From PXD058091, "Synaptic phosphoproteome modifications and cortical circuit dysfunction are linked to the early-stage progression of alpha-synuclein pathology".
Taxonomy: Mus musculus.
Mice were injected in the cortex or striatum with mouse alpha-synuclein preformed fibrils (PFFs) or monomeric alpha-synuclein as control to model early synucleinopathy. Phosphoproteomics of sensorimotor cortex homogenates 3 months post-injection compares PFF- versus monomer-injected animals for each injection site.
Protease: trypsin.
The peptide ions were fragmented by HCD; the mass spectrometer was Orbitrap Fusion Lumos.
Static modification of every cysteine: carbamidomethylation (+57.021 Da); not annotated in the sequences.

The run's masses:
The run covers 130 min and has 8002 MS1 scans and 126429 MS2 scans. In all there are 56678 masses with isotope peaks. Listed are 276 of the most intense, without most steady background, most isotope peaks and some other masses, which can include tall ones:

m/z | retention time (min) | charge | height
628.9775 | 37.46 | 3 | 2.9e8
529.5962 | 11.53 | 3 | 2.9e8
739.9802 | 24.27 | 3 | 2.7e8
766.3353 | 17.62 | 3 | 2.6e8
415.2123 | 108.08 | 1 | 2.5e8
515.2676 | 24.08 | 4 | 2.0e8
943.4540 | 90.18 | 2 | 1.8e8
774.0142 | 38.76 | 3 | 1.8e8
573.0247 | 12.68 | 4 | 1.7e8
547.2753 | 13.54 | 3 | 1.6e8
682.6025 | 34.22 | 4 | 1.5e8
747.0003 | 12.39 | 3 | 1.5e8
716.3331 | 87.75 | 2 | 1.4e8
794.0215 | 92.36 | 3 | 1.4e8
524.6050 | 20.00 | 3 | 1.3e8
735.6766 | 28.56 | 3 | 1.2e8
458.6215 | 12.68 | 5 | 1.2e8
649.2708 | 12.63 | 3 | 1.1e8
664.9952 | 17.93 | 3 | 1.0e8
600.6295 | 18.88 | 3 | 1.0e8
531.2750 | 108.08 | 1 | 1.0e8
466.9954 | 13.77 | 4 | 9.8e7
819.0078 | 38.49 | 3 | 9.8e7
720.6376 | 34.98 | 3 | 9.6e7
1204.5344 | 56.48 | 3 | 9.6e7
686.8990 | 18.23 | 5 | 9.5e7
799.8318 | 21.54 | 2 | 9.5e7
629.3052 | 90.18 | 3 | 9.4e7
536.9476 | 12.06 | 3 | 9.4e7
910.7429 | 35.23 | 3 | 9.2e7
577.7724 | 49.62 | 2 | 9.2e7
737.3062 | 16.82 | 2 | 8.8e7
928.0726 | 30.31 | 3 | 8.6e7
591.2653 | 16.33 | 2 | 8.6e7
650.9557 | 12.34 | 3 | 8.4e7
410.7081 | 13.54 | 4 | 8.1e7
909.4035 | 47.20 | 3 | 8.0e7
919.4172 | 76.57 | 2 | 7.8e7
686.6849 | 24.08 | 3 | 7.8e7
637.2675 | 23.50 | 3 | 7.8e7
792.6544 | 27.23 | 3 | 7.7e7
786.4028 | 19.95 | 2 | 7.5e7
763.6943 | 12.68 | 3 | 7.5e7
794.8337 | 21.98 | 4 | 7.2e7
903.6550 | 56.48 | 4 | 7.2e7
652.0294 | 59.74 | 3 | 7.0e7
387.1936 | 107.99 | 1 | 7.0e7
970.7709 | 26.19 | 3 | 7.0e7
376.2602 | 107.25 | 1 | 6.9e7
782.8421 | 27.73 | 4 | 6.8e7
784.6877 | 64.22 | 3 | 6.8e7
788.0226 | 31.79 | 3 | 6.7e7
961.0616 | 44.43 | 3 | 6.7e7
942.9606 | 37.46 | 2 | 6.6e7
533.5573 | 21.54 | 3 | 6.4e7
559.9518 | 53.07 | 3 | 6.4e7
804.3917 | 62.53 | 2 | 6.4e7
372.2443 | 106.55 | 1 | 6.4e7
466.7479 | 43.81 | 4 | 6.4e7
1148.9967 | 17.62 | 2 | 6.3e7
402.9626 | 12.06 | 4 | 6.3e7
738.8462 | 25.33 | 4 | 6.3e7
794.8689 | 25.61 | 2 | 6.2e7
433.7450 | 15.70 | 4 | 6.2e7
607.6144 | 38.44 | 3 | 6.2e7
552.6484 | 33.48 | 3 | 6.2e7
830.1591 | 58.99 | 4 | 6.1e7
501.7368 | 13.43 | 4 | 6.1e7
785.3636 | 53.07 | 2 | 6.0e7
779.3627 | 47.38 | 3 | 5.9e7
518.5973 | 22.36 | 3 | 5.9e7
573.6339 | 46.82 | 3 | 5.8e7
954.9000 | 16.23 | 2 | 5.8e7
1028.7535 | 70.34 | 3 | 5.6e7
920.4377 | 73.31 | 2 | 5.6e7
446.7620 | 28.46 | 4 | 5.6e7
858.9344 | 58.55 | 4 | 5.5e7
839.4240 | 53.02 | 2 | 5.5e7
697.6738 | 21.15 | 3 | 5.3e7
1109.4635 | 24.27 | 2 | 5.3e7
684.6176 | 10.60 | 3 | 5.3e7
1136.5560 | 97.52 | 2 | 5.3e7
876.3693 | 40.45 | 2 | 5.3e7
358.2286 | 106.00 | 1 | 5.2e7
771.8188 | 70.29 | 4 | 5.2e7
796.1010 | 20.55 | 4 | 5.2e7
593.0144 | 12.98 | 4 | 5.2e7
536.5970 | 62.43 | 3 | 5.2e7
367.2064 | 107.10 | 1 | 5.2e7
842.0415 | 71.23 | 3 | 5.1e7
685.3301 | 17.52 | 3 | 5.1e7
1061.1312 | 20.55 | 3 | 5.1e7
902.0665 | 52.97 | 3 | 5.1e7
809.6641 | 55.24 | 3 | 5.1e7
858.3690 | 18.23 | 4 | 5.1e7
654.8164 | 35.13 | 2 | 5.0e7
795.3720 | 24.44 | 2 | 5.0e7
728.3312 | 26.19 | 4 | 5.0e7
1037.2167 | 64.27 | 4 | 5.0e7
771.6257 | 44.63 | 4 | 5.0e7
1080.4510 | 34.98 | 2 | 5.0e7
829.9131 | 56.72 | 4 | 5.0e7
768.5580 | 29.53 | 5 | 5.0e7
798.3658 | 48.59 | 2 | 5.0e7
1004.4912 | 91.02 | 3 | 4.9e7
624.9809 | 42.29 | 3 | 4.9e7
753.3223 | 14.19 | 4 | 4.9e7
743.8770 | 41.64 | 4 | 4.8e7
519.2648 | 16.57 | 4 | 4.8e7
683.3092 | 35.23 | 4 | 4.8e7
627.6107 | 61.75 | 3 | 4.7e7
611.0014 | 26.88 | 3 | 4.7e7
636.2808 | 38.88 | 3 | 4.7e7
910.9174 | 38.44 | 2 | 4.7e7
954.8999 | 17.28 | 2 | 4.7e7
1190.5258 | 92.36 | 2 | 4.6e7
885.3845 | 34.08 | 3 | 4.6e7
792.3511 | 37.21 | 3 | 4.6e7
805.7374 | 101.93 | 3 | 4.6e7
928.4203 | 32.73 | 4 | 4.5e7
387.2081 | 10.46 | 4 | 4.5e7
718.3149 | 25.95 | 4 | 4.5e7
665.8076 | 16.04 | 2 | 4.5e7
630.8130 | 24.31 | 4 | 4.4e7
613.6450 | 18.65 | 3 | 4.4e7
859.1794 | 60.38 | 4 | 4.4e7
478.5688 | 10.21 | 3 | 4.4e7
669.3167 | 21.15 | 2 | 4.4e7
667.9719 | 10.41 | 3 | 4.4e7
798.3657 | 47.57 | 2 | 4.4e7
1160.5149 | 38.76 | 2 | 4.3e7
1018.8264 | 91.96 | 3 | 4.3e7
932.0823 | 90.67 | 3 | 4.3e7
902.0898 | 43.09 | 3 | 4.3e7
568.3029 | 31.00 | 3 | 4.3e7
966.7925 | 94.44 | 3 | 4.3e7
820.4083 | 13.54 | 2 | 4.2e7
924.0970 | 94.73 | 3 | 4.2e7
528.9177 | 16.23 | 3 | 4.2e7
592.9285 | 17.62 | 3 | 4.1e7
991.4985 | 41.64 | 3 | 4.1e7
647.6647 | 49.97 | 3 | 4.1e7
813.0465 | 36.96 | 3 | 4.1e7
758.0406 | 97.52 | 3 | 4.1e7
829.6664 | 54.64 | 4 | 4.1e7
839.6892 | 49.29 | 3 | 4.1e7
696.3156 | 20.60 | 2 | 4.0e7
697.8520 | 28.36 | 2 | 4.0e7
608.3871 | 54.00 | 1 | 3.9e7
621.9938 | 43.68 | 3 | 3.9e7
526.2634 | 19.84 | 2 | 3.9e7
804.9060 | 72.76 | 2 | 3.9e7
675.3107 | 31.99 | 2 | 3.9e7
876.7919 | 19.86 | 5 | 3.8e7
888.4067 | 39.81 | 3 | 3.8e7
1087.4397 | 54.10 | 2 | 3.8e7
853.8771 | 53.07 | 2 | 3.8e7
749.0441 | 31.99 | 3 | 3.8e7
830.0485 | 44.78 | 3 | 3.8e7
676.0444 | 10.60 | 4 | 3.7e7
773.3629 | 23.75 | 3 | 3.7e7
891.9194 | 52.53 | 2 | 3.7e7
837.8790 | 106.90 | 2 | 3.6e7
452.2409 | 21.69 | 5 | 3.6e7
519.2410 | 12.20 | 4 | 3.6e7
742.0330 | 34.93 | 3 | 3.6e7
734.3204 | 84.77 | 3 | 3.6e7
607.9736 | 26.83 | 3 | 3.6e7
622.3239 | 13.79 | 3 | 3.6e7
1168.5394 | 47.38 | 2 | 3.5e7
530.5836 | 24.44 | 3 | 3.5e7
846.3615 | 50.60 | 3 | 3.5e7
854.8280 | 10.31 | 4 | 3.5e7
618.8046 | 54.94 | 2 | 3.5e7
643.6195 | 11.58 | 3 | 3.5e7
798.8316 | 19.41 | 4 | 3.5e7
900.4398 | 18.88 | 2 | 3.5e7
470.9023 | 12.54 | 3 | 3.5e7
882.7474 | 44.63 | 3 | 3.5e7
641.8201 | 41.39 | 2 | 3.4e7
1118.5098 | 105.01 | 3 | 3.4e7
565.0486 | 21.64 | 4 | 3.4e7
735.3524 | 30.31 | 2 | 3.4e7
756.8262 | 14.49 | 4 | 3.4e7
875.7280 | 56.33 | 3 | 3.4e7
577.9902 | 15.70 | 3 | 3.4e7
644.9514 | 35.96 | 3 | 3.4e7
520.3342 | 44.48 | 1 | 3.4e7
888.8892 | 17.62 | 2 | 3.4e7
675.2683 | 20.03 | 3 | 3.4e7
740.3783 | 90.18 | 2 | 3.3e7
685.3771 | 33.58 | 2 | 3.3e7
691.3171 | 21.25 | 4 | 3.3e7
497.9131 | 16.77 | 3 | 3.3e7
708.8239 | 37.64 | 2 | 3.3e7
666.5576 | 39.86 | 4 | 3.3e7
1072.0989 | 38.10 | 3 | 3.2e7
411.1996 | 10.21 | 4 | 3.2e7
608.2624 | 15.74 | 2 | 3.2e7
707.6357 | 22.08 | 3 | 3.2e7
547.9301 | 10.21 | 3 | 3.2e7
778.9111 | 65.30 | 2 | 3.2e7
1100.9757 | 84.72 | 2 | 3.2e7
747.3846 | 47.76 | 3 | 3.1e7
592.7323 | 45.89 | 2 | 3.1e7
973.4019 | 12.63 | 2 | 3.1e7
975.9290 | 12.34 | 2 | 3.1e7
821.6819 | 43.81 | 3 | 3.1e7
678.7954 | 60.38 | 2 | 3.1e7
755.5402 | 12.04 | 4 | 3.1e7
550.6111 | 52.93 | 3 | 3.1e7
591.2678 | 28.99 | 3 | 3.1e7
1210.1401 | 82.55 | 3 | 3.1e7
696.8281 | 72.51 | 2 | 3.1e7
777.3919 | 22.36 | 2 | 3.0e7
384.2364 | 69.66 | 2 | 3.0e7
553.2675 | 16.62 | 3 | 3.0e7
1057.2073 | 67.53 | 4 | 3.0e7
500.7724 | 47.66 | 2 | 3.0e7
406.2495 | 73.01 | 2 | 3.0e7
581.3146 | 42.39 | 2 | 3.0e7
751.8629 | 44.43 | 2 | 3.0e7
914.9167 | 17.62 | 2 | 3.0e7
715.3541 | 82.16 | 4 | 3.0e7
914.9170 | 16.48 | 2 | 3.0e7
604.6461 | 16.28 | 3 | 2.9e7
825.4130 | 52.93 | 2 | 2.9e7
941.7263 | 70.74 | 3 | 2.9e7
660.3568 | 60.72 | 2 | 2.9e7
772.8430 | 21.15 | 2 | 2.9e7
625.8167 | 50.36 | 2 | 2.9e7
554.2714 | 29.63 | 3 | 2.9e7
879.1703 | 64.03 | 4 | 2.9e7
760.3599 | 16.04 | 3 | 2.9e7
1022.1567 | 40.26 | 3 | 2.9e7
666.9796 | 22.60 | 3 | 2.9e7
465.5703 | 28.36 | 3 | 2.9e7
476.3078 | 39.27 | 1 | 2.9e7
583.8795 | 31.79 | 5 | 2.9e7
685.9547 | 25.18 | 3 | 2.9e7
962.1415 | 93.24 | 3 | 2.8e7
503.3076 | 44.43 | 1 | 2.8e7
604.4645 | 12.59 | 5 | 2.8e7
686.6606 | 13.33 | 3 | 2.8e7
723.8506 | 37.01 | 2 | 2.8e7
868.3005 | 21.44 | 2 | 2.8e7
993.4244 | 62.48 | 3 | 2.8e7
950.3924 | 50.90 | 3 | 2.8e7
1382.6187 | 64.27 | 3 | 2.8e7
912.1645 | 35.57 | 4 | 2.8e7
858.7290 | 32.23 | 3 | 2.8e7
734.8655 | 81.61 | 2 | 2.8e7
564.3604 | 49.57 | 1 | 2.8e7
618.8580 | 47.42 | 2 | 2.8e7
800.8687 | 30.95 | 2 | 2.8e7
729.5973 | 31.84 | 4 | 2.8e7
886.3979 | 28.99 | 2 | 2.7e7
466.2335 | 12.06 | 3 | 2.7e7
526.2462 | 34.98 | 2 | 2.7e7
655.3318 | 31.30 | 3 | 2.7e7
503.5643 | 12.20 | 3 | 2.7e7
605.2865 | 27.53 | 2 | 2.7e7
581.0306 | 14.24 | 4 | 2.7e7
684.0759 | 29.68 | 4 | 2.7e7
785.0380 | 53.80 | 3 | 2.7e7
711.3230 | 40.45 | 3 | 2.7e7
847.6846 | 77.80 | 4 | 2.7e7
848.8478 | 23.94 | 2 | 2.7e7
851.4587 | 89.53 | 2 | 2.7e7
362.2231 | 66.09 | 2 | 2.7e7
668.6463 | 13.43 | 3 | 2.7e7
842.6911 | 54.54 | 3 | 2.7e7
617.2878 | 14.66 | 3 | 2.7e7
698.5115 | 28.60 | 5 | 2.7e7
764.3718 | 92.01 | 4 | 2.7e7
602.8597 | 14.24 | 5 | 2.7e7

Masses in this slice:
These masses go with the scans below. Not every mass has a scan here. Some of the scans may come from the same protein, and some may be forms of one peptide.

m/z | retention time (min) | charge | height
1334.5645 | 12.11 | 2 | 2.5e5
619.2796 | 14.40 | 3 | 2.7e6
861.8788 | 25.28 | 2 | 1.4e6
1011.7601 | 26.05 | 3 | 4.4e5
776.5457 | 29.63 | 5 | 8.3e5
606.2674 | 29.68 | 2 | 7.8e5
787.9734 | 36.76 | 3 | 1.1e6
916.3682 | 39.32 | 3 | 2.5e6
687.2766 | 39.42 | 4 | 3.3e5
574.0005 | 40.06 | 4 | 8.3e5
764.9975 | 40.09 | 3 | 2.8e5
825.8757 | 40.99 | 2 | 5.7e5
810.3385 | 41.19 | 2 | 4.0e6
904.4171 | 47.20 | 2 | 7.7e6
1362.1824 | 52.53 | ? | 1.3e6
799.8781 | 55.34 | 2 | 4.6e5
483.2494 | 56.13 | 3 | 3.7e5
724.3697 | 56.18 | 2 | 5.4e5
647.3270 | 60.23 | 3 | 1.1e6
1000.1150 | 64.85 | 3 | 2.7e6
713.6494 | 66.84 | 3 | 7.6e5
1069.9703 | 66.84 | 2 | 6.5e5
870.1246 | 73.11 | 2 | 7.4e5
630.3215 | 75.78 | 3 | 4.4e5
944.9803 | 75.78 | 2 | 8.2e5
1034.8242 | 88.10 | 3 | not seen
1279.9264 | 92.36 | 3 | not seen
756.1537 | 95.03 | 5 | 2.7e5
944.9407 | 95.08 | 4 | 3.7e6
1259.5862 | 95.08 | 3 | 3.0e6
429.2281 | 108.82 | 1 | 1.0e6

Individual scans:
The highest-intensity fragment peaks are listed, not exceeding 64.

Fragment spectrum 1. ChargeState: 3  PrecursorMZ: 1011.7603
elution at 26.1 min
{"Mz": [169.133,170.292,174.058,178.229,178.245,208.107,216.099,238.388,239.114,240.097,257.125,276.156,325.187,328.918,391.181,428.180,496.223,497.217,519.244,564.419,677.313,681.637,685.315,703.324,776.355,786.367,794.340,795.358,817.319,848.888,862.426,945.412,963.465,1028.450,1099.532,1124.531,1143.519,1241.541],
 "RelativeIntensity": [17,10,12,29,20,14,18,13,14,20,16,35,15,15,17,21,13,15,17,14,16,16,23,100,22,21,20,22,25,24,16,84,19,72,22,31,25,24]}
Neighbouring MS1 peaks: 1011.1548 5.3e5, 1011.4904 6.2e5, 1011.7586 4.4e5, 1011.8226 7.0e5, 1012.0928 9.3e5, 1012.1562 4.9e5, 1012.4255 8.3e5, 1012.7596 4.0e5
What each peak is:
b1	174.058
QS internal	216.099
QQ internal	257.125
y2	276.156
PVQ internal	325.187
y3	391.181
PSGAD internal	428.180
y5	519.244
b12-NH3++	677.313
y7-H2O	685.315
y7	703.324
y8-H3PO4	786.367
b7	817.319
b15-NH3++	848.888
b8	945.412
b9-H2O	1028.450
b10	1143.519
Proposed sequence: [Acetyl]-MEEGGRDKTPVQSQQPS[Phospho]ATT[Phospho]PSGADEK, 45%; [Acetyl]-MEEGGRDKT[Phospho]PVQSQQPSATT[Phospho]PSGADEK, 15%; [Acetyl]-MEEGGRDKTPVQS[Phospho]QQPSATT[Phospho]PSGADEK, 10%; [Acetyl]-MEEGGRDKTPVQSQQPSAT[Phospho]T[Phospho]PSGADEK, 5%; something unlisted, 25%
Protein: 26S proteasome non-ATPase regulatory subunit 2 (Psmd2, Q8VDM4), if the peptide is right

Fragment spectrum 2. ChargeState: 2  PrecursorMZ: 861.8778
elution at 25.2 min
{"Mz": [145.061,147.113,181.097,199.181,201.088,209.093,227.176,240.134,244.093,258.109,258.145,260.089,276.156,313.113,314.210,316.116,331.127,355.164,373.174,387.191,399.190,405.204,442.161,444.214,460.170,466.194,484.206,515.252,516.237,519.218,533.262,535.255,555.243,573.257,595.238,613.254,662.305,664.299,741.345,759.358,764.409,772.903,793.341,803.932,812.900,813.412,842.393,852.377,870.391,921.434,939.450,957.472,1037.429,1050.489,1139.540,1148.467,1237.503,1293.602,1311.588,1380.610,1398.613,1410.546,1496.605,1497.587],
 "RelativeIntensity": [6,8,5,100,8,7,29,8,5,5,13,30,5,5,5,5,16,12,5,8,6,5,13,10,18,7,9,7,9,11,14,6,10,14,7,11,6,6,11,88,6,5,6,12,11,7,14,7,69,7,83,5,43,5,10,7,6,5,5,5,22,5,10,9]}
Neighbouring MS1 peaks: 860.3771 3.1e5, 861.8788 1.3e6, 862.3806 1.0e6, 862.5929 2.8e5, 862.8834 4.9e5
What each peak is:
SG internal	145.061
y1	147.113
a2	199.181
AE internal	201.088
b2	227.176
GDA internal	244.093
EQ internal	258.109
y2-H2O	258.145
SGD internal	260.089
y2	276.156
b3	314.210
DAE internal	316.116
SGDA internal	331.127
PEQ internal	355.164
ISGD internal	373.174
y3-H2O	387.191
y3	405.204
PEQE internal	484.206
y4-H2O	515.252
y4-NH3	516.237
y8++	519.218
y4	533.262
PEQEE internal	613.254
y5	662.305
y6-H2O	741.345
y6	759.358
p-H3PO4++	812.900
y7-H3PO4	842.393
y8-H3PO4	939.450
y8	1037.429
y10-H3PO4	1139.540
y9-H2O	1148.467
y10	1237.503
y12-H3PO4	1311.588
y13-H3PO4	1398.613
y13	1496.605
Proposed sequence: LISGDAEPT[Phospho]PEQEEK, 99%
Protein: E3 ubiquitin-protein ligase MYCBP2 (Mycbp2, Q7TPH6)

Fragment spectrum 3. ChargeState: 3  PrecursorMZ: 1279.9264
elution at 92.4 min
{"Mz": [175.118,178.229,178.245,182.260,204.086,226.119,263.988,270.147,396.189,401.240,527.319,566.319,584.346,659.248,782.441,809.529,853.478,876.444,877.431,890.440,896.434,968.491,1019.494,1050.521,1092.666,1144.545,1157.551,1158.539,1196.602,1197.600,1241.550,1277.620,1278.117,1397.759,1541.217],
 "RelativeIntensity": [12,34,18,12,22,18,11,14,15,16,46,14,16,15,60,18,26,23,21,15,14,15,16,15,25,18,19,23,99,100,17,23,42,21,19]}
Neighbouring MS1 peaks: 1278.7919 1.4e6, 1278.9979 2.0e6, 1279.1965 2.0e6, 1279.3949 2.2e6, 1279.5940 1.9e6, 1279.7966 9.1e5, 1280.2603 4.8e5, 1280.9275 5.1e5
What each peak is:
APT internal	270.147
y5	527.319
y6	584.346
y8	782.441
y9	853.478
y20-H2O++	1050.521
y12	1196.602
y12 13C	1197.600
Proposed sequence: TSPSSFPS[Phospho]PSTQPPGPSWTATFDTVPMDAPTGPPVSK at M+1, 15%; TS[Phospho]PSSFPSPSTQPPGPSWTATFDTVPMDAPTGPPVSK at M+1, 10%; something unlisted, 75%
Protein: Serine/threonine-protein phosphatase 6 regulatory subunit 1 (Ppp6r1, Q7TSI3), if the peptide is right

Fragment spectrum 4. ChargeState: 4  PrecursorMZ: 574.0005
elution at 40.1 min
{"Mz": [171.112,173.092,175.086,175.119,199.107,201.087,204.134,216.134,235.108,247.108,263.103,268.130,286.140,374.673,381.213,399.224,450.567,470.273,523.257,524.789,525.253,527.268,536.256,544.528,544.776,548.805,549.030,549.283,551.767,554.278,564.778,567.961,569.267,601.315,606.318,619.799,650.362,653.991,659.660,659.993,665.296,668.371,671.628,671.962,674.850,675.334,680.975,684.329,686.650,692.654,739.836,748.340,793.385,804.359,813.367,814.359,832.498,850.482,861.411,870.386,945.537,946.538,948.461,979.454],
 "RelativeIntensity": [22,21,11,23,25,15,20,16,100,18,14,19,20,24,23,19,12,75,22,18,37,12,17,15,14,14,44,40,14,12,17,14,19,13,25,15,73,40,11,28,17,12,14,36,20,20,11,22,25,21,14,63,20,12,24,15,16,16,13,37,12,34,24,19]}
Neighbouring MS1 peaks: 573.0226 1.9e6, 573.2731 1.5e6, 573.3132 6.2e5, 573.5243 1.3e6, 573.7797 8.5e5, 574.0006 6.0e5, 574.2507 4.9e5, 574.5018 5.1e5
What each peak is:
y1	175.119
a2	235.108
b2	263.103
y4	536.256
y9++	554.278
y10++	619.799
y5	665.296
y11++	684.329
y12-H2O++	739.836
y6	793.385
y13-H2O++	804.359
y13++	813.367
y14++	870.386
y8	979.454
Proposed sequence: DFQYNEEEMKADKEEMTR, 99%
Protein: V-type proton ATPase subunit C 1 (Atp6v1c1, Q9Z1G3)

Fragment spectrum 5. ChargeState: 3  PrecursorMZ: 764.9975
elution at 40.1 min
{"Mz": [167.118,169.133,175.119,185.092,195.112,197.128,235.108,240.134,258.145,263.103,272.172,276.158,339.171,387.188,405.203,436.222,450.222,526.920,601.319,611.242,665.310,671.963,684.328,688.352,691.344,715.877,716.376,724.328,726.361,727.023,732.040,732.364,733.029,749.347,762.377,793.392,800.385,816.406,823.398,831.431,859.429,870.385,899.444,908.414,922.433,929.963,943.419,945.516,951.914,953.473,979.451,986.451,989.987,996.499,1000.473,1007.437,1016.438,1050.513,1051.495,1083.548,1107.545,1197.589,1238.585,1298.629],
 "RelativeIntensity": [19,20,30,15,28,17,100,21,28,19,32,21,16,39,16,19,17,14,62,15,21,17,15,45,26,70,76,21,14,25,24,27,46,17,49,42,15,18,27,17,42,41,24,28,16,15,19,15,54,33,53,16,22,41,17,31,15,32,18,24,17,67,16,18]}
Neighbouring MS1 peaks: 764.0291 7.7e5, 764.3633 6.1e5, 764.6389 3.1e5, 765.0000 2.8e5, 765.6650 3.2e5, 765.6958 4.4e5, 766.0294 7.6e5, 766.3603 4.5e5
The same neutral mass as scan 4, in a different charge state and at about the same time. Shared peaks include that scan's b2, y1, y6, y8 and y14++.
What each peak is:
y1	175.119
a2	235.108
b2	263.103
KEE internal	387.188
y6	793.392
y14++	870.385
y7	908.414
y15++	951.914
y8	979.451
y16-NH3++	1007.437
y9	1107.545
y10	1238.585
Proposed sequence: DFQYNEEEMKADKEEMTR, 99%
Protein: V-type proton ATPase subunit C 1 (Atp6v1c1, Q9Z1G3)

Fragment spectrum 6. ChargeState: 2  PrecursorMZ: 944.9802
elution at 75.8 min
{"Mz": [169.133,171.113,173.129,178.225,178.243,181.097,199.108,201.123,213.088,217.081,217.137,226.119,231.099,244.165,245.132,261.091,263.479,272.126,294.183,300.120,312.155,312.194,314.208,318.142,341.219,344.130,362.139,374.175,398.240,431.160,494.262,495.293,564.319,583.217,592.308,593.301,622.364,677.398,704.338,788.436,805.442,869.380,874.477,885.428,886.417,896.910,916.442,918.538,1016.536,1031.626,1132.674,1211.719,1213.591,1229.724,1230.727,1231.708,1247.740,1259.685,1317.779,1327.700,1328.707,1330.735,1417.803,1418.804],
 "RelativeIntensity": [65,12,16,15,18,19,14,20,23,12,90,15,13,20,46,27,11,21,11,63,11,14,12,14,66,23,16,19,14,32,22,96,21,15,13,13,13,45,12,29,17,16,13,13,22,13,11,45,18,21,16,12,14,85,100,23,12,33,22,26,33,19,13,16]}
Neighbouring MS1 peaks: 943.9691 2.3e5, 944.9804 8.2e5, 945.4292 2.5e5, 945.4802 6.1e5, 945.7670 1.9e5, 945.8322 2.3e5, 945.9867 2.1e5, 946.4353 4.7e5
What each peak is:
PT-CO internal	171.113
PT-H2O internal	181.097
PT internal	199.108
ET-H2O internal	213.088
a2	217.137
ET internal	231.099
y2	244.165
b2	245.132
ME internal	261.091
PTL-H2O internal	294.183
PTL internal	312.194
y3	341.219
MET-H2O internal	344.130
MET internal	362.139
b3	374.175
y4	398.240
y5	495.293
y6-H3PO4	564.319
y7-H3PO4	677.398
y8-H2O	885.428
y9-H3PO4	918.538
y10-H3PO4	1031.626
y11-H3PO4	1132.674
y12-H3PO4	1229.724
y12-H3PO4 13C	1230.727
y12	1327.700
y12 13C	1328.707
y14-H3PO4	1417.803
y14-H3PO4 13C	1418.804
Proposed sequence: IMETSPTLLQIS[Phospho]PGPPK, 99%
Protein: Rab11 family-interacting protein 5 (Rab11fip5, Q8R361)

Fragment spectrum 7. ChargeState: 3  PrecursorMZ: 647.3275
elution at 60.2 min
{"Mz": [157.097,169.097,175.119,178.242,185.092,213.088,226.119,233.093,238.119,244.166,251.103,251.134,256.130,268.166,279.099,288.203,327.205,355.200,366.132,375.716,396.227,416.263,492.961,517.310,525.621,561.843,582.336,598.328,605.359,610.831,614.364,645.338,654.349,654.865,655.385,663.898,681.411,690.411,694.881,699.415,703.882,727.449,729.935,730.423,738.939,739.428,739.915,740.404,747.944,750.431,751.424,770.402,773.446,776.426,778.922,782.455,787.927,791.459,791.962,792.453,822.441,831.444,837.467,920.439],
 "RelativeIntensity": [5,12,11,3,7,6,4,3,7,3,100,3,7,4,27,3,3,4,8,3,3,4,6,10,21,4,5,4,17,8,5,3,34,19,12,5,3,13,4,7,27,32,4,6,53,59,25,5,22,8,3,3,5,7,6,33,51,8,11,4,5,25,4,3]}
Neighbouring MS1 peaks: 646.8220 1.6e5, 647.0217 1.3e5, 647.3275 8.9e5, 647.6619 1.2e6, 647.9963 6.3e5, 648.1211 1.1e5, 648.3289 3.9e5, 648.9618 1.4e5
What each peak is:
SP-CO internal	157.097
PA internal	169.097
y1	175.119
SP internal	185.092
SPA-H2O internal	238.119
a2	251.103
SPA internal	256.130
PAV internal	268.166
b2	279.099
SPAV internal	355.200
b3	366.132
y3	416.263
y4	517.310
y14+++	525.621
y10-H3PO4++	561.843
y11-H3PO4++	605.359
y10++	610.831
y11-H2O++	645.338
y11++	654.349
y13-H3PO4++	690.411
y12-H2O++	694.881
y12++	703.882
y6	727.449
y14-H3PO4++	738.939
y14-H2O++	778.922
y15-H3PO4++	782.455
y14++	787.927
y15-H2O++	822.441
y15++	831.444
Proposed sequence: DYSPAVSGLRS[Phospho]PITIQR, 99%
Protein: Microtubule-associated serine/threonine-protein kinase 1 (Mast1, Q9R1L5)

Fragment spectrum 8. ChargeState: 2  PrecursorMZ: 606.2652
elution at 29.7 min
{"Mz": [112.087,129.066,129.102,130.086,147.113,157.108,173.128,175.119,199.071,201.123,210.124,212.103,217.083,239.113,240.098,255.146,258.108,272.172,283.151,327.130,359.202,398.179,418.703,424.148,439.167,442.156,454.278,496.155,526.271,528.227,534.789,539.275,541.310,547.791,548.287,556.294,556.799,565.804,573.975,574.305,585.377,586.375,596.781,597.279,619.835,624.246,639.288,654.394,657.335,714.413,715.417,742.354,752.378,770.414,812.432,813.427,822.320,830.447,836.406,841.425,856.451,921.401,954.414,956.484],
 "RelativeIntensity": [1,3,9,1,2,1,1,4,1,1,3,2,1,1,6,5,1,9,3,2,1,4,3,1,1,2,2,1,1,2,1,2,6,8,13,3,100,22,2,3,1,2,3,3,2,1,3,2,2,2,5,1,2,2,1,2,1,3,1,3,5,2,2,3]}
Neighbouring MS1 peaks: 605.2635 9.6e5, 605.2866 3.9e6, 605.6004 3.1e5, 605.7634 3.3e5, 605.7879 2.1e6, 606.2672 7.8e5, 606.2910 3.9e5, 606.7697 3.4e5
What each peak is:
imm R-NH3	112.087
y1-H2O	157.108
y1	175.119
b2-H2O	240.098
y2-NH3	255.146
b2	258.108
y2	272.172
b3-H2O	327.130
y3	439.167
b4-H2O	442.156
y4-H3PO4	454.278
y5-H3PO4	541.310
y5	639.288
y6-H3PO4	654.394
y6	752.378
y8-H3PO4	856.451
y8	954.414
Proposed sequence: EQSDISIS[Phospho]PR, 75%; EQSDIS[Phospho]ISPR, 15%
Protein: Arginine/serine-rich coiled-coil protein 2 (Rsrc2, S4R2L4)

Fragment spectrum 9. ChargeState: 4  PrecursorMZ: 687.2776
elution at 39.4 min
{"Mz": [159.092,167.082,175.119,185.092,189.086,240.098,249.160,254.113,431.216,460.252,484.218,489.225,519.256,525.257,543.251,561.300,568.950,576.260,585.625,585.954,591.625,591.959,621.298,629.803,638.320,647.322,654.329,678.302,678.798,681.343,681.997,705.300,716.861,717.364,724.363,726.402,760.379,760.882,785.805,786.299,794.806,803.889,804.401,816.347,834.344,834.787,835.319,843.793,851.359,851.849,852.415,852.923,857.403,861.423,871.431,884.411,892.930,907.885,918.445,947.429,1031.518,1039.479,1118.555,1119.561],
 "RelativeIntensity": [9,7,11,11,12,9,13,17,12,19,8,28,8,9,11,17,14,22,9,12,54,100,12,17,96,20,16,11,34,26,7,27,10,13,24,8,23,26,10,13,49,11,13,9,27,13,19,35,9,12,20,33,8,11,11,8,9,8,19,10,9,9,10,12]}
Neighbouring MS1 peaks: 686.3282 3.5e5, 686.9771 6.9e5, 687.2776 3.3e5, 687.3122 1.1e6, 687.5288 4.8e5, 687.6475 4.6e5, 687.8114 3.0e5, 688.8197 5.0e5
What each peak is:
y1	175.119
y4	489.225
y5	576.260
y6	705.300
b13-H3PO4++	794.806
y7	834.344
b13-H2O++	834.787
b13++	843.793
b15-H3PO4++	907.885
y8	947.429
Proposed sequence: EREREDES[Phospho]EDESDILEESPCGR, 55%; EREREDESEDES[Phospho]DILEESPCGR, 35%
Protein: Nuclear receptor-binding protein 2 (Nrbp2, Q91V36)

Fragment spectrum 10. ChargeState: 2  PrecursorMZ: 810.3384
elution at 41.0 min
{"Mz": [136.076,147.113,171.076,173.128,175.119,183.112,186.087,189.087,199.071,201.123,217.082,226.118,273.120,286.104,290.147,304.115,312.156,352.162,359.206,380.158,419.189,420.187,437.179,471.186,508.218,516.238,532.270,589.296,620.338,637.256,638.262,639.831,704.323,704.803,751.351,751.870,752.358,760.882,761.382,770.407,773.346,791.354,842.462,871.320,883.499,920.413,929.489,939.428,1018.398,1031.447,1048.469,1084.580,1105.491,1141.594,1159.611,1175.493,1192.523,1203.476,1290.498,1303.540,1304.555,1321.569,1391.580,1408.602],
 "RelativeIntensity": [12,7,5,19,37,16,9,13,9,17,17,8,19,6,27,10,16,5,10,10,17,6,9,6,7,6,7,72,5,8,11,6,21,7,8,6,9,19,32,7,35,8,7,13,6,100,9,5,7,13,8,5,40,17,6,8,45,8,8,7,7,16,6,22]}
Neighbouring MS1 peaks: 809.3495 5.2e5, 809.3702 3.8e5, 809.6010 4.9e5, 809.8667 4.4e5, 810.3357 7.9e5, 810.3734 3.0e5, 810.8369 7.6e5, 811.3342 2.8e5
What each peak is:
a2	173.128
y1	175.119
b2-H2O	183.112
GQ internal	186.087
SE-CO internal	189.087
SE-H2O internal	199.071
b2	201.123
SE internal	217.082
y2-NH3	273.120
SES-H2O internal	286.104
y2	290.147
SES internal	304.115
b3-H2O	312.156
y3	419.189
SGQF internal	420.187
y4	532.270
y5	589.296
y6	704.323
y13-H3PO4++	704.803
y7-H3PO4	773.346
y7	871.320
y8-H3PO4	920.413
y8	1018.398
y9-H3PO4	1048.469
y10-H3PO4	1105.491
y11-H3PO4	1192.523
y10	1203.476
y11	1290.498
y12-H3PO4	1321.569
y13-H3PO4	1408.602
Proposed sequence: ISESGQFS[Phospho]DGLEDR, 99%
Protein: Transmembrane protein 163 (Tmem163, Q8C996)

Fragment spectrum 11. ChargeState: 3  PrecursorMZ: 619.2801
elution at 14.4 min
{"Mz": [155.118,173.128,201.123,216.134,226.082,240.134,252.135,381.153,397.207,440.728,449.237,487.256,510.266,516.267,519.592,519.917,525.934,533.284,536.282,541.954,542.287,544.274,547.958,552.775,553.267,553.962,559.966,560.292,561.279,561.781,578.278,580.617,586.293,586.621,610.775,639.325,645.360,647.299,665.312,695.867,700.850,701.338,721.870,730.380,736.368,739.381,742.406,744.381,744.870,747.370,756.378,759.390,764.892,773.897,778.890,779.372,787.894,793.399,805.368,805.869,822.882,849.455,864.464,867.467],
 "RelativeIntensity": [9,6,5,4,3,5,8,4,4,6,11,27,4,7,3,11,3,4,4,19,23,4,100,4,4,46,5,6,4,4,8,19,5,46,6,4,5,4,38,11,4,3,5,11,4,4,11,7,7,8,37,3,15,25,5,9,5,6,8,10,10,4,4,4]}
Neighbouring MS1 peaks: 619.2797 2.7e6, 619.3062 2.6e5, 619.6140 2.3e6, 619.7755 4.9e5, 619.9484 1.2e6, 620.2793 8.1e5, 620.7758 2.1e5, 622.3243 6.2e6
What each peak is:
a2	173.128
b2	201.123
y7++	397.207
y8++	440.728
y4	449.237
y11-H3PO4++	561.279
y11-H3PO4++ 13C	561.781
y5	578.278
p-H3PO4+++	586.621
y12-H3PO4++	639.325
y6-H2O	647.299
y6	665.312
y13-H3PO4++	695.867
y13++	744.870
y14-H3PO4++	779.372
y7	793.399
y15-H3PO4++	822.882
Proposed sequence: LSS[Phospho]LRAS[Phospho]TSKSESSQK, 50%; LSS[Phospho]LRAST[Phospho]SKSESSQK, 25%; LSS[Phospho]LRASTS[Phospho]KSESSQK, 15%
Protein: Small ribosomal subunit protein eS6 (Rps6, P62754)

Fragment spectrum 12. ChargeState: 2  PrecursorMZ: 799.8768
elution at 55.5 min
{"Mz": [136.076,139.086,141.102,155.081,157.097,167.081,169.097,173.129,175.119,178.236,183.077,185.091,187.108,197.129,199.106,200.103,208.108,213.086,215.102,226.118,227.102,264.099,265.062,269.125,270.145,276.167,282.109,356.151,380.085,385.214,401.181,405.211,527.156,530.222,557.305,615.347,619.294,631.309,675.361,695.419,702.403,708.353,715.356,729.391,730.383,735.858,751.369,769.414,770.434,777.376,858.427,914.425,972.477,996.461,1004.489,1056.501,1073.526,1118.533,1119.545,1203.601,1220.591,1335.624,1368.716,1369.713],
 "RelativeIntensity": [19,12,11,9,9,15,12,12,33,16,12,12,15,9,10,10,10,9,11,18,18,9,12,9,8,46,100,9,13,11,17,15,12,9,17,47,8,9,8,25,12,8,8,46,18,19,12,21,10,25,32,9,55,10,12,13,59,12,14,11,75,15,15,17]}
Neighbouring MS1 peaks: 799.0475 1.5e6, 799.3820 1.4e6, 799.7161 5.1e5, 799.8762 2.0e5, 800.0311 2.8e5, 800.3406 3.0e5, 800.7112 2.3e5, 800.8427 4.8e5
What each peak is:
y1	175.119
b3-H3PO4	270.145
y2	276.167
y5	619.294
y7	777.376
y9	1004.489
y10	1118.533
y10 13C	1119.545
Proposed sequence: T[Phospho]VSLNNLSADEVTR, 50%; TVS[Phospho]LNNLSADEVTR, 40%
Protein: NADH dehydrogenase [ubiquinone] 1 alpha subcomplex subunit 2 (Ndufa2, Q9CQ75)

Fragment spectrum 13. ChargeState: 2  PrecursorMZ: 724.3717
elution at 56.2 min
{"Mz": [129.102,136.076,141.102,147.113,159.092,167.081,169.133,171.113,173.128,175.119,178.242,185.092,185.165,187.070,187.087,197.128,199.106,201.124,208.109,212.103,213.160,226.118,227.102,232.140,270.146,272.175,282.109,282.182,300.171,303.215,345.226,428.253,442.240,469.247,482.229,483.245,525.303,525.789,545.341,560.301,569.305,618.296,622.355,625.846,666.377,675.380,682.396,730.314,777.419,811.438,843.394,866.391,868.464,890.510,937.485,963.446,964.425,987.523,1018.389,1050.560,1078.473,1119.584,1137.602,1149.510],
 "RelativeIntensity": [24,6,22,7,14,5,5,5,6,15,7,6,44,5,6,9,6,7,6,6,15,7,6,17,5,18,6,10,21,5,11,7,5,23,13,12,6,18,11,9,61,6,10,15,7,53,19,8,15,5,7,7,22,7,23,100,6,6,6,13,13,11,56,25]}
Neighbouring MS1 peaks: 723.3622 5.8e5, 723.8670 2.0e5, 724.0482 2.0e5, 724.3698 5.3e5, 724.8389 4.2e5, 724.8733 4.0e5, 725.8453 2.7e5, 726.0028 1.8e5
What each peak is:
IG internal	171.113
IS-CO internal	173.128
y1	175.119
a2	185.165
GE internal	187.070
IS internal	201.124
b2	213.160
y2	232.140
b3-H2O	282.182
y3	345.226
y9-H3PO4++	469.247
y10-H3PO4++	525.789
y5	545.341
y11-H3PO4++	569.305
y11++	618.296
y12-H3PO4++	625.846
p-H3PO4++	675.380
y6	682.396
y7	811.438
y8	868.464
y9-H3PO4	937.485
y10-H3PO4	1050.560
y11-H3PO4	1137.602
Proposed sequence: VISLS[Phospho]GEHSIIGR, 99%
Protein: Superoxide dismutase [Cu-Zn] (Sod1, P08228)
Likely also present: LWADPGAQACFGR [z=2] - b2 300.171, y8 866.391, y9 963.446, y10 1078.473, y11 1149.510

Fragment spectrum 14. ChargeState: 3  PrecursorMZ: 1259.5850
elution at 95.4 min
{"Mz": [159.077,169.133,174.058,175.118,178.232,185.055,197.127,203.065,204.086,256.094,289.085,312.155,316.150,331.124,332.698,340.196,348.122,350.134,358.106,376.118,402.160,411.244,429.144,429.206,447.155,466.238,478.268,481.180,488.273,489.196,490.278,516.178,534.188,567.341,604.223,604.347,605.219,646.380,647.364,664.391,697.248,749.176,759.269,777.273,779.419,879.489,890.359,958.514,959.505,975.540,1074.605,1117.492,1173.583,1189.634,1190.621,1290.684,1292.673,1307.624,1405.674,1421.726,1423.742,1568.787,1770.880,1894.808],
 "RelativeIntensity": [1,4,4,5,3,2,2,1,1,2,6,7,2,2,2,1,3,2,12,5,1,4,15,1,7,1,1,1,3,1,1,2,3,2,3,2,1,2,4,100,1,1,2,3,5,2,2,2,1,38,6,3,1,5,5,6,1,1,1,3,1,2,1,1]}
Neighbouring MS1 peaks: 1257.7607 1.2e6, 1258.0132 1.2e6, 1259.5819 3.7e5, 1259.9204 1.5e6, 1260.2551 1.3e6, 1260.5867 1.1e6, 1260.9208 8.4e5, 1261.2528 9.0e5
What each peak is:
SA internal	159.077
VP-CO internal	169.133
b1	174.058
y1	175.118
DS-H2O internal	185.055
VP internal	197.127
DS internal	203.065
b2	289.085
DVP internal	312.155
LSD internal	316.150
SQD internal	331.124
y6++	332.698
a3	348.122
SDF internal	350.134
b3-H2O	358.106
b3	376.118
ASQD internal	402.160
y3	411.244
b4-H2O	429.144
b4	447.155
y9++	488.273
PGVVH internal	490.278
b5-H2O	516.178
b5	534.188
y5	567.341
y6-NH3	647.364
y6	664.391
b7-H2O	759.269
b7	777.273
y7	779.419
b8	890.359
y9-NH3	958.514
y9	975.540
y10	1074.605
b10	1117.492
y11	1189.634
y12	1290.684
y13	1421.726
y14	1568.787
Proposed sequence: [Acetyl]-MDSASQDINLNS[Phospho]PNKGVLSDFMTDVPVDPGVVHR, 85%; [Acetyl]-MDSASQDINLNSPNKGVLS[Phospho]DFMTDVPVDPGVVHR, 15%
Protein: Tumor protein D54 (Tpd52l2, Q9CYZ2)

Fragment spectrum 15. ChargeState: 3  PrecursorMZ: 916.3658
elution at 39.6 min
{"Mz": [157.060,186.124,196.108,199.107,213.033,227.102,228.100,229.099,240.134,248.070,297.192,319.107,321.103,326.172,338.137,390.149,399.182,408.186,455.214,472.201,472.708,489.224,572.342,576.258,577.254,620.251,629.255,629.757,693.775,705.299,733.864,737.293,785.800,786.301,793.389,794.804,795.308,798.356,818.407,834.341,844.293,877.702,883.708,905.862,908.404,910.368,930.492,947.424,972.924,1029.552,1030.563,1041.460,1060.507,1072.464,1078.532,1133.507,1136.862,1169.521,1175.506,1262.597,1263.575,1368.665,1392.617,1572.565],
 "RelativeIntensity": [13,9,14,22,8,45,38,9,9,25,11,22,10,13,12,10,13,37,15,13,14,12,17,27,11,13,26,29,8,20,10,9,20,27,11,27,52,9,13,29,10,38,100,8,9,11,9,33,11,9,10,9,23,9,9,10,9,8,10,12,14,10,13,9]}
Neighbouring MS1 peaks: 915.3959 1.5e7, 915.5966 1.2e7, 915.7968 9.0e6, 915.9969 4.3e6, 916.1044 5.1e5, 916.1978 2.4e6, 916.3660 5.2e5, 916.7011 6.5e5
What each peak is:
b6-H2O++	399.182
b6++	408.186
y4-NH3	472.201
b7++	472.708
y4	489.224
y5	576.258
b10-H3PO4++	629.255
b10-H3PO4++ 13C	629.757
b11-H3PO4++	693.775
y6	705.299
b12-H3PO4++	737.293
b13-H3PO4++	794.804
b13-H3PO4++ 13C	795.308
y7	834.341
y8	947.424
y9	1060.507
Proposed sequence: EREREDES[Phospho]EDESDILEESPCGR at M+1, 98%
Protein: Nuclear receptor-binding protein 2 (Nrbp2, Q91V36)

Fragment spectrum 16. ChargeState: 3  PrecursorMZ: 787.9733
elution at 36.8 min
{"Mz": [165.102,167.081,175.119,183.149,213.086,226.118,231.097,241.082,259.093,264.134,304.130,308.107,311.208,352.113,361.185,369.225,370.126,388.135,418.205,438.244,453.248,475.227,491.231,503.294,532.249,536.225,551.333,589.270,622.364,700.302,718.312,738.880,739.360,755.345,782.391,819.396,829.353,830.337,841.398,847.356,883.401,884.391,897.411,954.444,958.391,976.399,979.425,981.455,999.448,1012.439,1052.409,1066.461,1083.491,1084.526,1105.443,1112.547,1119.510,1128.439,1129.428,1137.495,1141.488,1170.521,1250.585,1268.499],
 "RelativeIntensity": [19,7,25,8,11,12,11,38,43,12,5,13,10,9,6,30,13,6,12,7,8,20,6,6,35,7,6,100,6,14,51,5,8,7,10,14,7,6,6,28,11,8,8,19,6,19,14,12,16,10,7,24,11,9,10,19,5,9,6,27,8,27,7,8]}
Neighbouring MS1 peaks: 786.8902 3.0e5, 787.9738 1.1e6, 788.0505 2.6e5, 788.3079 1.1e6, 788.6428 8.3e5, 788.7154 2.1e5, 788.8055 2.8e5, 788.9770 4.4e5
What each peak is:
y1	175.119
b3	226.118
y3	361.185
EEE-H2O internal	370.126
EEE internal	388.135
y4	418.205
b6	453.248
y5	475.227
y6	532.249
y7	589.270
y8-H2O	700.302
y8	718.312
y9-NH3	830.337
y9	847.356
y10-H2O	958.391
y10	976.399
y11	1105.443
Proposed sequence: AGPLGGSS[Phospho]YEEEEEEEGGGGGER, 50%; AGPLGGS[Phospho]SYEEEEEEEGGGGGER, 40%; AGPLGGSSY[Phospho]EEEEEEEGGGGGER, 10%
Protein: Nectin-1 (Nectin1, Q9JKF6)
Likely also present: MVRPNQDGTLIASCSNDQTVR [z=3] - y4 503.294, y7 819.396, b7 841.398, y8 979.425, y9 1066.461, b10 1112.547, y10 1137.495, y11 1250.585

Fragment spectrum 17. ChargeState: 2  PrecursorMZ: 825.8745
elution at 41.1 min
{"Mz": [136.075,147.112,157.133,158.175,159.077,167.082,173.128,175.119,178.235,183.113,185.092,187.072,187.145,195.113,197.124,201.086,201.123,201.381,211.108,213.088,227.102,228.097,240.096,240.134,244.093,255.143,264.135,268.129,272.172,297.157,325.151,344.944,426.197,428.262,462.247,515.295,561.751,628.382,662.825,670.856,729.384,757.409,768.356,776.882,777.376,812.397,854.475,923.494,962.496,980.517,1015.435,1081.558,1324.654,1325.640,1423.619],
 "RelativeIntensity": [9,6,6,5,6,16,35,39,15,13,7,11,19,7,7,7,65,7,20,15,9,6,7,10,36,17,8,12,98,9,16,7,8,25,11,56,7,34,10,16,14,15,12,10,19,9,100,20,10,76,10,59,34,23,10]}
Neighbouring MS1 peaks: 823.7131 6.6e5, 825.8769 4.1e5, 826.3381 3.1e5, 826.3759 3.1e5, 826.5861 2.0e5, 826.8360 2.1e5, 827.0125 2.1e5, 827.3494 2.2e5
What each peak is:
TG internal	159.077
y1	175.119
GE internal	187.072
a2	201.123
b2-H2O	211.108
PE internal	227.102
GGE internal	244.093
y2-NH3	255.143
b3-H2O	268.129
y2	272.172
b4-H2O	325.151
y4	428.262
y9-H3PO4++	462.247
y5	515.295
y6	628.382
y14-H3PO4++	662.825
p-H3PO4++	776.882
y8	854.475
y9-H3PO4	923.494
y10-H3PO4	980.517
y11-H3PO4	1081.558
y14-H3PO4	1324.654
Proposed sequence: EVGGETGS[Phospho]PELSGVPR, 99%
Protein: Brevican core protein (Bcan, Q61361)

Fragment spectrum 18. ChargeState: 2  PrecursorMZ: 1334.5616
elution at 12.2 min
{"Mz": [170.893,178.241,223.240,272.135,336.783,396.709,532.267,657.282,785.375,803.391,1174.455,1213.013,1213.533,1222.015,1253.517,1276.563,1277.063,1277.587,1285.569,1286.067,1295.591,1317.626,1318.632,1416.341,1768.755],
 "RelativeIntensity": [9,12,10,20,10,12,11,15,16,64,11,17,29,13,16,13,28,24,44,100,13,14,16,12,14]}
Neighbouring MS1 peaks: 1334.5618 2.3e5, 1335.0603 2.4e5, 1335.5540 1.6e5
What each peak is:
b2	272.135
y6	532.267
y9-H2O	785.375
y9	803.391
b13-H3PO4	1253.517
p-H3PO4++	1285.569
p-H3PO4++ 13C	1286.067
y15	1317.626
y15 13C	1318.632
Proposed sequence: RDSSEGPPGS[Phospho]EGDGGGQSKPSSGGGVDK, 20%; RDS[Phospho]SEGPPGSEGDGGGQSKPSSGGGVDK, 20%; RDSS[Phospho]EGPPGSEGDGGGQSKPSSGGGVDK, 20%; something unlisted, 40%
Protein: SNF-related serine/threonine-protein kinase (Snrk, Q8VDU5), if the peptide is right

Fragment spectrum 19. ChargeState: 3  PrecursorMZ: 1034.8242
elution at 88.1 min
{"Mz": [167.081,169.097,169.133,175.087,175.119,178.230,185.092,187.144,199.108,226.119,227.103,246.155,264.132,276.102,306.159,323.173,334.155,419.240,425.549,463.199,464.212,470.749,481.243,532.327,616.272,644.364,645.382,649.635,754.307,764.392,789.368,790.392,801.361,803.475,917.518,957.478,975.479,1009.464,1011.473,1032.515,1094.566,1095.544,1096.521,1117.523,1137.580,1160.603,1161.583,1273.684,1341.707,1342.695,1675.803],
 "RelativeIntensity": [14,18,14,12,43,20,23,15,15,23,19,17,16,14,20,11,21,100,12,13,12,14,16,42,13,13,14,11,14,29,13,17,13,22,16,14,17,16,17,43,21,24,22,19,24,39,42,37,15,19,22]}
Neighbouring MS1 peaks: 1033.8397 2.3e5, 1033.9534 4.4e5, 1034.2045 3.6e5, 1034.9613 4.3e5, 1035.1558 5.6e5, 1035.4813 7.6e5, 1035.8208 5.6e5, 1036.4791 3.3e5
What each peak is:
y1	175.119
y3	419.240
b5-NH3	464.212
b5	481.243
y4	532.327
b8-H3PO4	764.392
y7	803.475
y8	917.518
b10-H3PO4	975.479
b11-H3PO4	1032.515
y10	1160.603
y11	1273.684
Proposed sequence: PGPTQTLS[Phospho]PNGENNNDIIQDNGTIIPFR, 75%; PGPTQT[Phospho]LSPNGENNNDIIQDNGTIIPFR, 15%
Protein: Microtubule-associated protein RP/EB family member 2 (Mapre2, Q8R001)

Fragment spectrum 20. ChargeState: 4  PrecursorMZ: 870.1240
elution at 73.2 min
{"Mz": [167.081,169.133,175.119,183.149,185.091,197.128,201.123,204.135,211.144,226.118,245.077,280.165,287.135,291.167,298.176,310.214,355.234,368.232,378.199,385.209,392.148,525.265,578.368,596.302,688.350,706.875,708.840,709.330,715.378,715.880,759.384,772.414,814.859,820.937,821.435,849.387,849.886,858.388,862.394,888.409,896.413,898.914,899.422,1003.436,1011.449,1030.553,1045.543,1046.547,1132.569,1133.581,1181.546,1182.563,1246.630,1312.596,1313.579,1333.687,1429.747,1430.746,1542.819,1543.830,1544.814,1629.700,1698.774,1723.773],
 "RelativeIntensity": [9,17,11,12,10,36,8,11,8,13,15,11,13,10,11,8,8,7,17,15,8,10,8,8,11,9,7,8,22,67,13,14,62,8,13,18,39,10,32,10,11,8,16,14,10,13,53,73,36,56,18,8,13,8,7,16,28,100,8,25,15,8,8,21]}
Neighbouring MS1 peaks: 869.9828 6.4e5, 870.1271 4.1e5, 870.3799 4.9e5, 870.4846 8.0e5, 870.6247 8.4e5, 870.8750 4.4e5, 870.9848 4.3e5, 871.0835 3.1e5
What each peak is:
y2	204.135
b2-NH3	211.144
y3	291.167
b4-H3PO4	368.232
y4	378.199
y5	525.265
b6-H3PO4	578.368
y6	596.302
y13++	708.840
b7-H2O	759.384
y16-H3PO4++	849.387
y8	888.409
y17-H3PO4++	898.914
y17-H3PO4++ 13C	899.422
y9	1003.436
Proposed sequence: VKAS[Phospho]PITNDGEDEFVPS[Phospho]DGLDKDEYAFSSGK, 80%; VKAS[Phospho]PIT[Phospho]NDGEDEFVPSDGLDKDEYAFSSGK, 10%
Protein: DNA topoisomerase 2-beta (Top2b, Q64511)

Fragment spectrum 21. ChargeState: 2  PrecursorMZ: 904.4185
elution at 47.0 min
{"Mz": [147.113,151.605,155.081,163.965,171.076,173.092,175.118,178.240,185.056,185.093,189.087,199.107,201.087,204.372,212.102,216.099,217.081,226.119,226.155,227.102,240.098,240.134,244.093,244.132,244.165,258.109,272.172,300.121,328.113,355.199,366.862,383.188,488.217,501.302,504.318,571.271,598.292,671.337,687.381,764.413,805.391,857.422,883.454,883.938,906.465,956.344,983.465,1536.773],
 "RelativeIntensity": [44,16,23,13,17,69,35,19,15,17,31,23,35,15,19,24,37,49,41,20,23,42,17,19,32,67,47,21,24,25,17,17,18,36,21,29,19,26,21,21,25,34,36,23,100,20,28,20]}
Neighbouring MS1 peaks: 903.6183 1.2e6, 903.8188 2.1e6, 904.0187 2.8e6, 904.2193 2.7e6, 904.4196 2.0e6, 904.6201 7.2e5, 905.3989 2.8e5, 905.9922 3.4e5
What each peak is: none made
Proposed sequence: not identified

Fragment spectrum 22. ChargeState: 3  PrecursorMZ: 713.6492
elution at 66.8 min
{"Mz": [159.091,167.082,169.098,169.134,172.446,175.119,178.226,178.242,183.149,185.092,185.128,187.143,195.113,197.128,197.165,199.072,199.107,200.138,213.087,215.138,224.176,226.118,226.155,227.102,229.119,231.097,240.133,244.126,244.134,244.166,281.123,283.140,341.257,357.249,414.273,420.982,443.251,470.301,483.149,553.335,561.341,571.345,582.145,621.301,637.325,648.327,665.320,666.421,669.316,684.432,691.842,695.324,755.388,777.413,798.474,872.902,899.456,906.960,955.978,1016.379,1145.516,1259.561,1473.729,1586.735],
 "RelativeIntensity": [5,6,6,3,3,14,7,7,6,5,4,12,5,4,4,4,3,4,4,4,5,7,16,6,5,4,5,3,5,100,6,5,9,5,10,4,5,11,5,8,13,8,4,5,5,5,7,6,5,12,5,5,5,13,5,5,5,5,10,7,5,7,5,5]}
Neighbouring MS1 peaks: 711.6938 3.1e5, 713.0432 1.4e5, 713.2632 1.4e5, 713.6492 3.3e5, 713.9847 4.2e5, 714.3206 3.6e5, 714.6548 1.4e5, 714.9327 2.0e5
What each peak is:
TI-CO internal	187.143
TI-H2O internal	197.128
ET-H2O internal	213.087
TI internal	215.138
b2-H2O	224.176
y2-H2O	226.155
VE internal	229.119
ET internal	231.097
y2	244.166
b3	341.257
y3	357.249
y4	414.273
IVET internal	443.251
b4	470.301
b5-H2O	553.335
y5	561.341
b5	571.345
b6-H2O	666.421
b6	684.432
y7	777.413
b7	798.474
Proposed sequence: KIVETINS[Phospho]DS[Phospho]DSEFGIPK, 95%
Protein: DNA topoisomerase 2-beta (Top2b, Q64511)

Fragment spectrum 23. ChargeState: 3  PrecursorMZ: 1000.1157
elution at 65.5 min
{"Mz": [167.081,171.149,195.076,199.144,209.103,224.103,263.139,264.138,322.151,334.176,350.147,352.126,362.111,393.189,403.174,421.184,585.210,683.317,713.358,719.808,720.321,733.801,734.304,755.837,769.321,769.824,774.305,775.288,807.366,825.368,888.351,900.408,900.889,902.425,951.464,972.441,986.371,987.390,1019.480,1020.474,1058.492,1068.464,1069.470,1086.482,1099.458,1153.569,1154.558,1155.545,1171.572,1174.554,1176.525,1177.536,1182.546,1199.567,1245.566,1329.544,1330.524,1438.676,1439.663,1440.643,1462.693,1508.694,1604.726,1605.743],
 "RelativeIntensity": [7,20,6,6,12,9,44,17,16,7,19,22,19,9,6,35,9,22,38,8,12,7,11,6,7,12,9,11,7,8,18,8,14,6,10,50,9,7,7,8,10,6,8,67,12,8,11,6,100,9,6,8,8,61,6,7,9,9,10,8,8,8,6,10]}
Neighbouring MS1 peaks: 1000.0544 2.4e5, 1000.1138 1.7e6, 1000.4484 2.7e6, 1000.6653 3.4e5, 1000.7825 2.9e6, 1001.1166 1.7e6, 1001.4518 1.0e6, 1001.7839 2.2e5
What each peak is:
a2	171.149
b2	199.144
y2	263.139
y3	334.176
y6	683.317
b7	713.358
b11-H3PO4	1068.464
b15-H3PO4	1462.693
y16-H2O	1604.726
Proposed sequence: VVGGREN[Deamidated]GS[Phospho]DNLPPSPGSGDQTLPDHAPF, 80%; something unlisted, 20%
Protein: Tumor protein D54 (Tpd52l2, Q9CYZ2), if the peptide is right

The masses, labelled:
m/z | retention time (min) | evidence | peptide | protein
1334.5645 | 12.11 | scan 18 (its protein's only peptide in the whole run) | RDSSEGPPGS[Phospho]EGDGGGQSKPSSGGGVDK (only a guess) | Snrk, if the peptide is right (rests on one peptide)
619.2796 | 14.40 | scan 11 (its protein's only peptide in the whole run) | LSS[Phospho]LRAS[Phospho]TSKSESSQK (site uncertain) | Rps6 (rests on one peptide)
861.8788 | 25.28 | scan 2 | LISGDAEPT[Phospho]PEQEEK | Mycbp2
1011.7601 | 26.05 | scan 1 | [Acetyl]-MEEGGRDKTPVQSQQPS[Phospho]ATT[Phospho]PSGADEK (only a guess) | Psmd2, if the peptide is right
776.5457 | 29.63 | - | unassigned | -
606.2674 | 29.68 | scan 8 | EQSDISIS[Phospho]PR (site uncertain) | Rsrc2
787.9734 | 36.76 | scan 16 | AGPLGGSS[Phospho]YEEEEEEEGGGGGER (site uncertain) | Nectin1
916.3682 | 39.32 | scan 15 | EREREDES[Phospho]EDESDILEESPCGR at M+1 | Nrbp2
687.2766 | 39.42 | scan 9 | EREREDES[Phospho]EDESDILEESPCGR (site uncertain) | Nrbp2
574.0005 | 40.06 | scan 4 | DFQYNEEEMKADKEEMTR | Atp6v1c1
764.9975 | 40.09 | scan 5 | DFQYNEEEMKADKEEMTR | Atp6v1c1
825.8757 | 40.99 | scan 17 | EVGGETGS[Phospho]PELSGVPR | Bcan
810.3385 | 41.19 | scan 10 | ISESGQFS[Phospho]DGLEDR | Tmem163
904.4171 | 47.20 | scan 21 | unassigned | -
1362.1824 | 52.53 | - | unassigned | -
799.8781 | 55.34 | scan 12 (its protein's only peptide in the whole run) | T[Phospho]VSLNNLSADEVTR (site uncertain) | Ndufa2 (rests on one peptide)
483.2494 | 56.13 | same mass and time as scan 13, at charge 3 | VISLS[Phospho]GEHSIIGR | Sod1
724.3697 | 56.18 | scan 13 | VISLS[Phospho]GEHSIIGR | Sod1
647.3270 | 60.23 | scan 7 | DYSPAVSGLRS[Phospho]PITIQR | Mast1
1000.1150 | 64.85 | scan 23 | VVGGREN[Deamidated]GS[Phospho]DNLPPSPGSGDQTLPDHAPF (uncertain) | Tpd52l2, if the peptide is right
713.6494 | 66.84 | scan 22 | KIVETINS[Phospho]DS[Phospho]DSEFGIPK | Top2b
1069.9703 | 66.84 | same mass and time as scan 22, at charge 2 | KIVETINS[Phospho]DS[Phospho]DSEFGIPK | Top2b
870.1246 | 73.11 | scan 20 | VKAS[Phospho]PITNDGEDEFVPS[Phospho]DGLDKDEYAFSSGK (site uncertain) | Top2b
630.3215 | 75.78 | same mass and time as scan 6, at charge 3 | IMETSPTLLQIS[Phospho]PGPPK | Rab11fip5
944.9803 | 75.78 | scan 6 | IMETSPTLLQIS[Phospho]PGPPK | Rab11fip5
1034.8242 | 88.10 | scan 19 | PGPTQTLS[Phospho]PNGENNNDIIQDNGTIIPFR (site uncertain) | Mapre2
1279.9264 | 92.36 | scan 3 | TSPSSFPS[Phospho]PSTQPPGPSWTATFDTVPMDAPTGPPVSK at M+1 (only a guess) | Ppp6r1, if the peptide is right
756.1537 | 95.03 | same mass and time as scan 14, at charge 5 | [Acetyl]-MDSASQDINLNS[Phospho]PNKGVLSDFMTDVPVDPGVVHR (site uncertain) | Tpd52l2
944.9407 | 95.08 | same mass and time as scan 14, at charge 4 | [Acetyl]-MDSASQDINLNS[Phospho]PNKGVLSDFMTDVPVDPGVVHR (site uncertain) | Tpd52l2
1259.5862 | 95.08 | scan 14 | [Acetyl]-MDSASQDINLNS[Phospho]PNKGVLSDFMTDVPVDPGVVHR (site uncertain) | Tpd52l2
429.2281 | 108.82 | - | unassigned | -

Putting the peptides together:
- Scans 20 and 22: 2 peptides of DNA topoisomerase 2-beta (Top2b, Q64511). These scans cover residues 1384-1414 and 1502-1519 of its 1612 residues.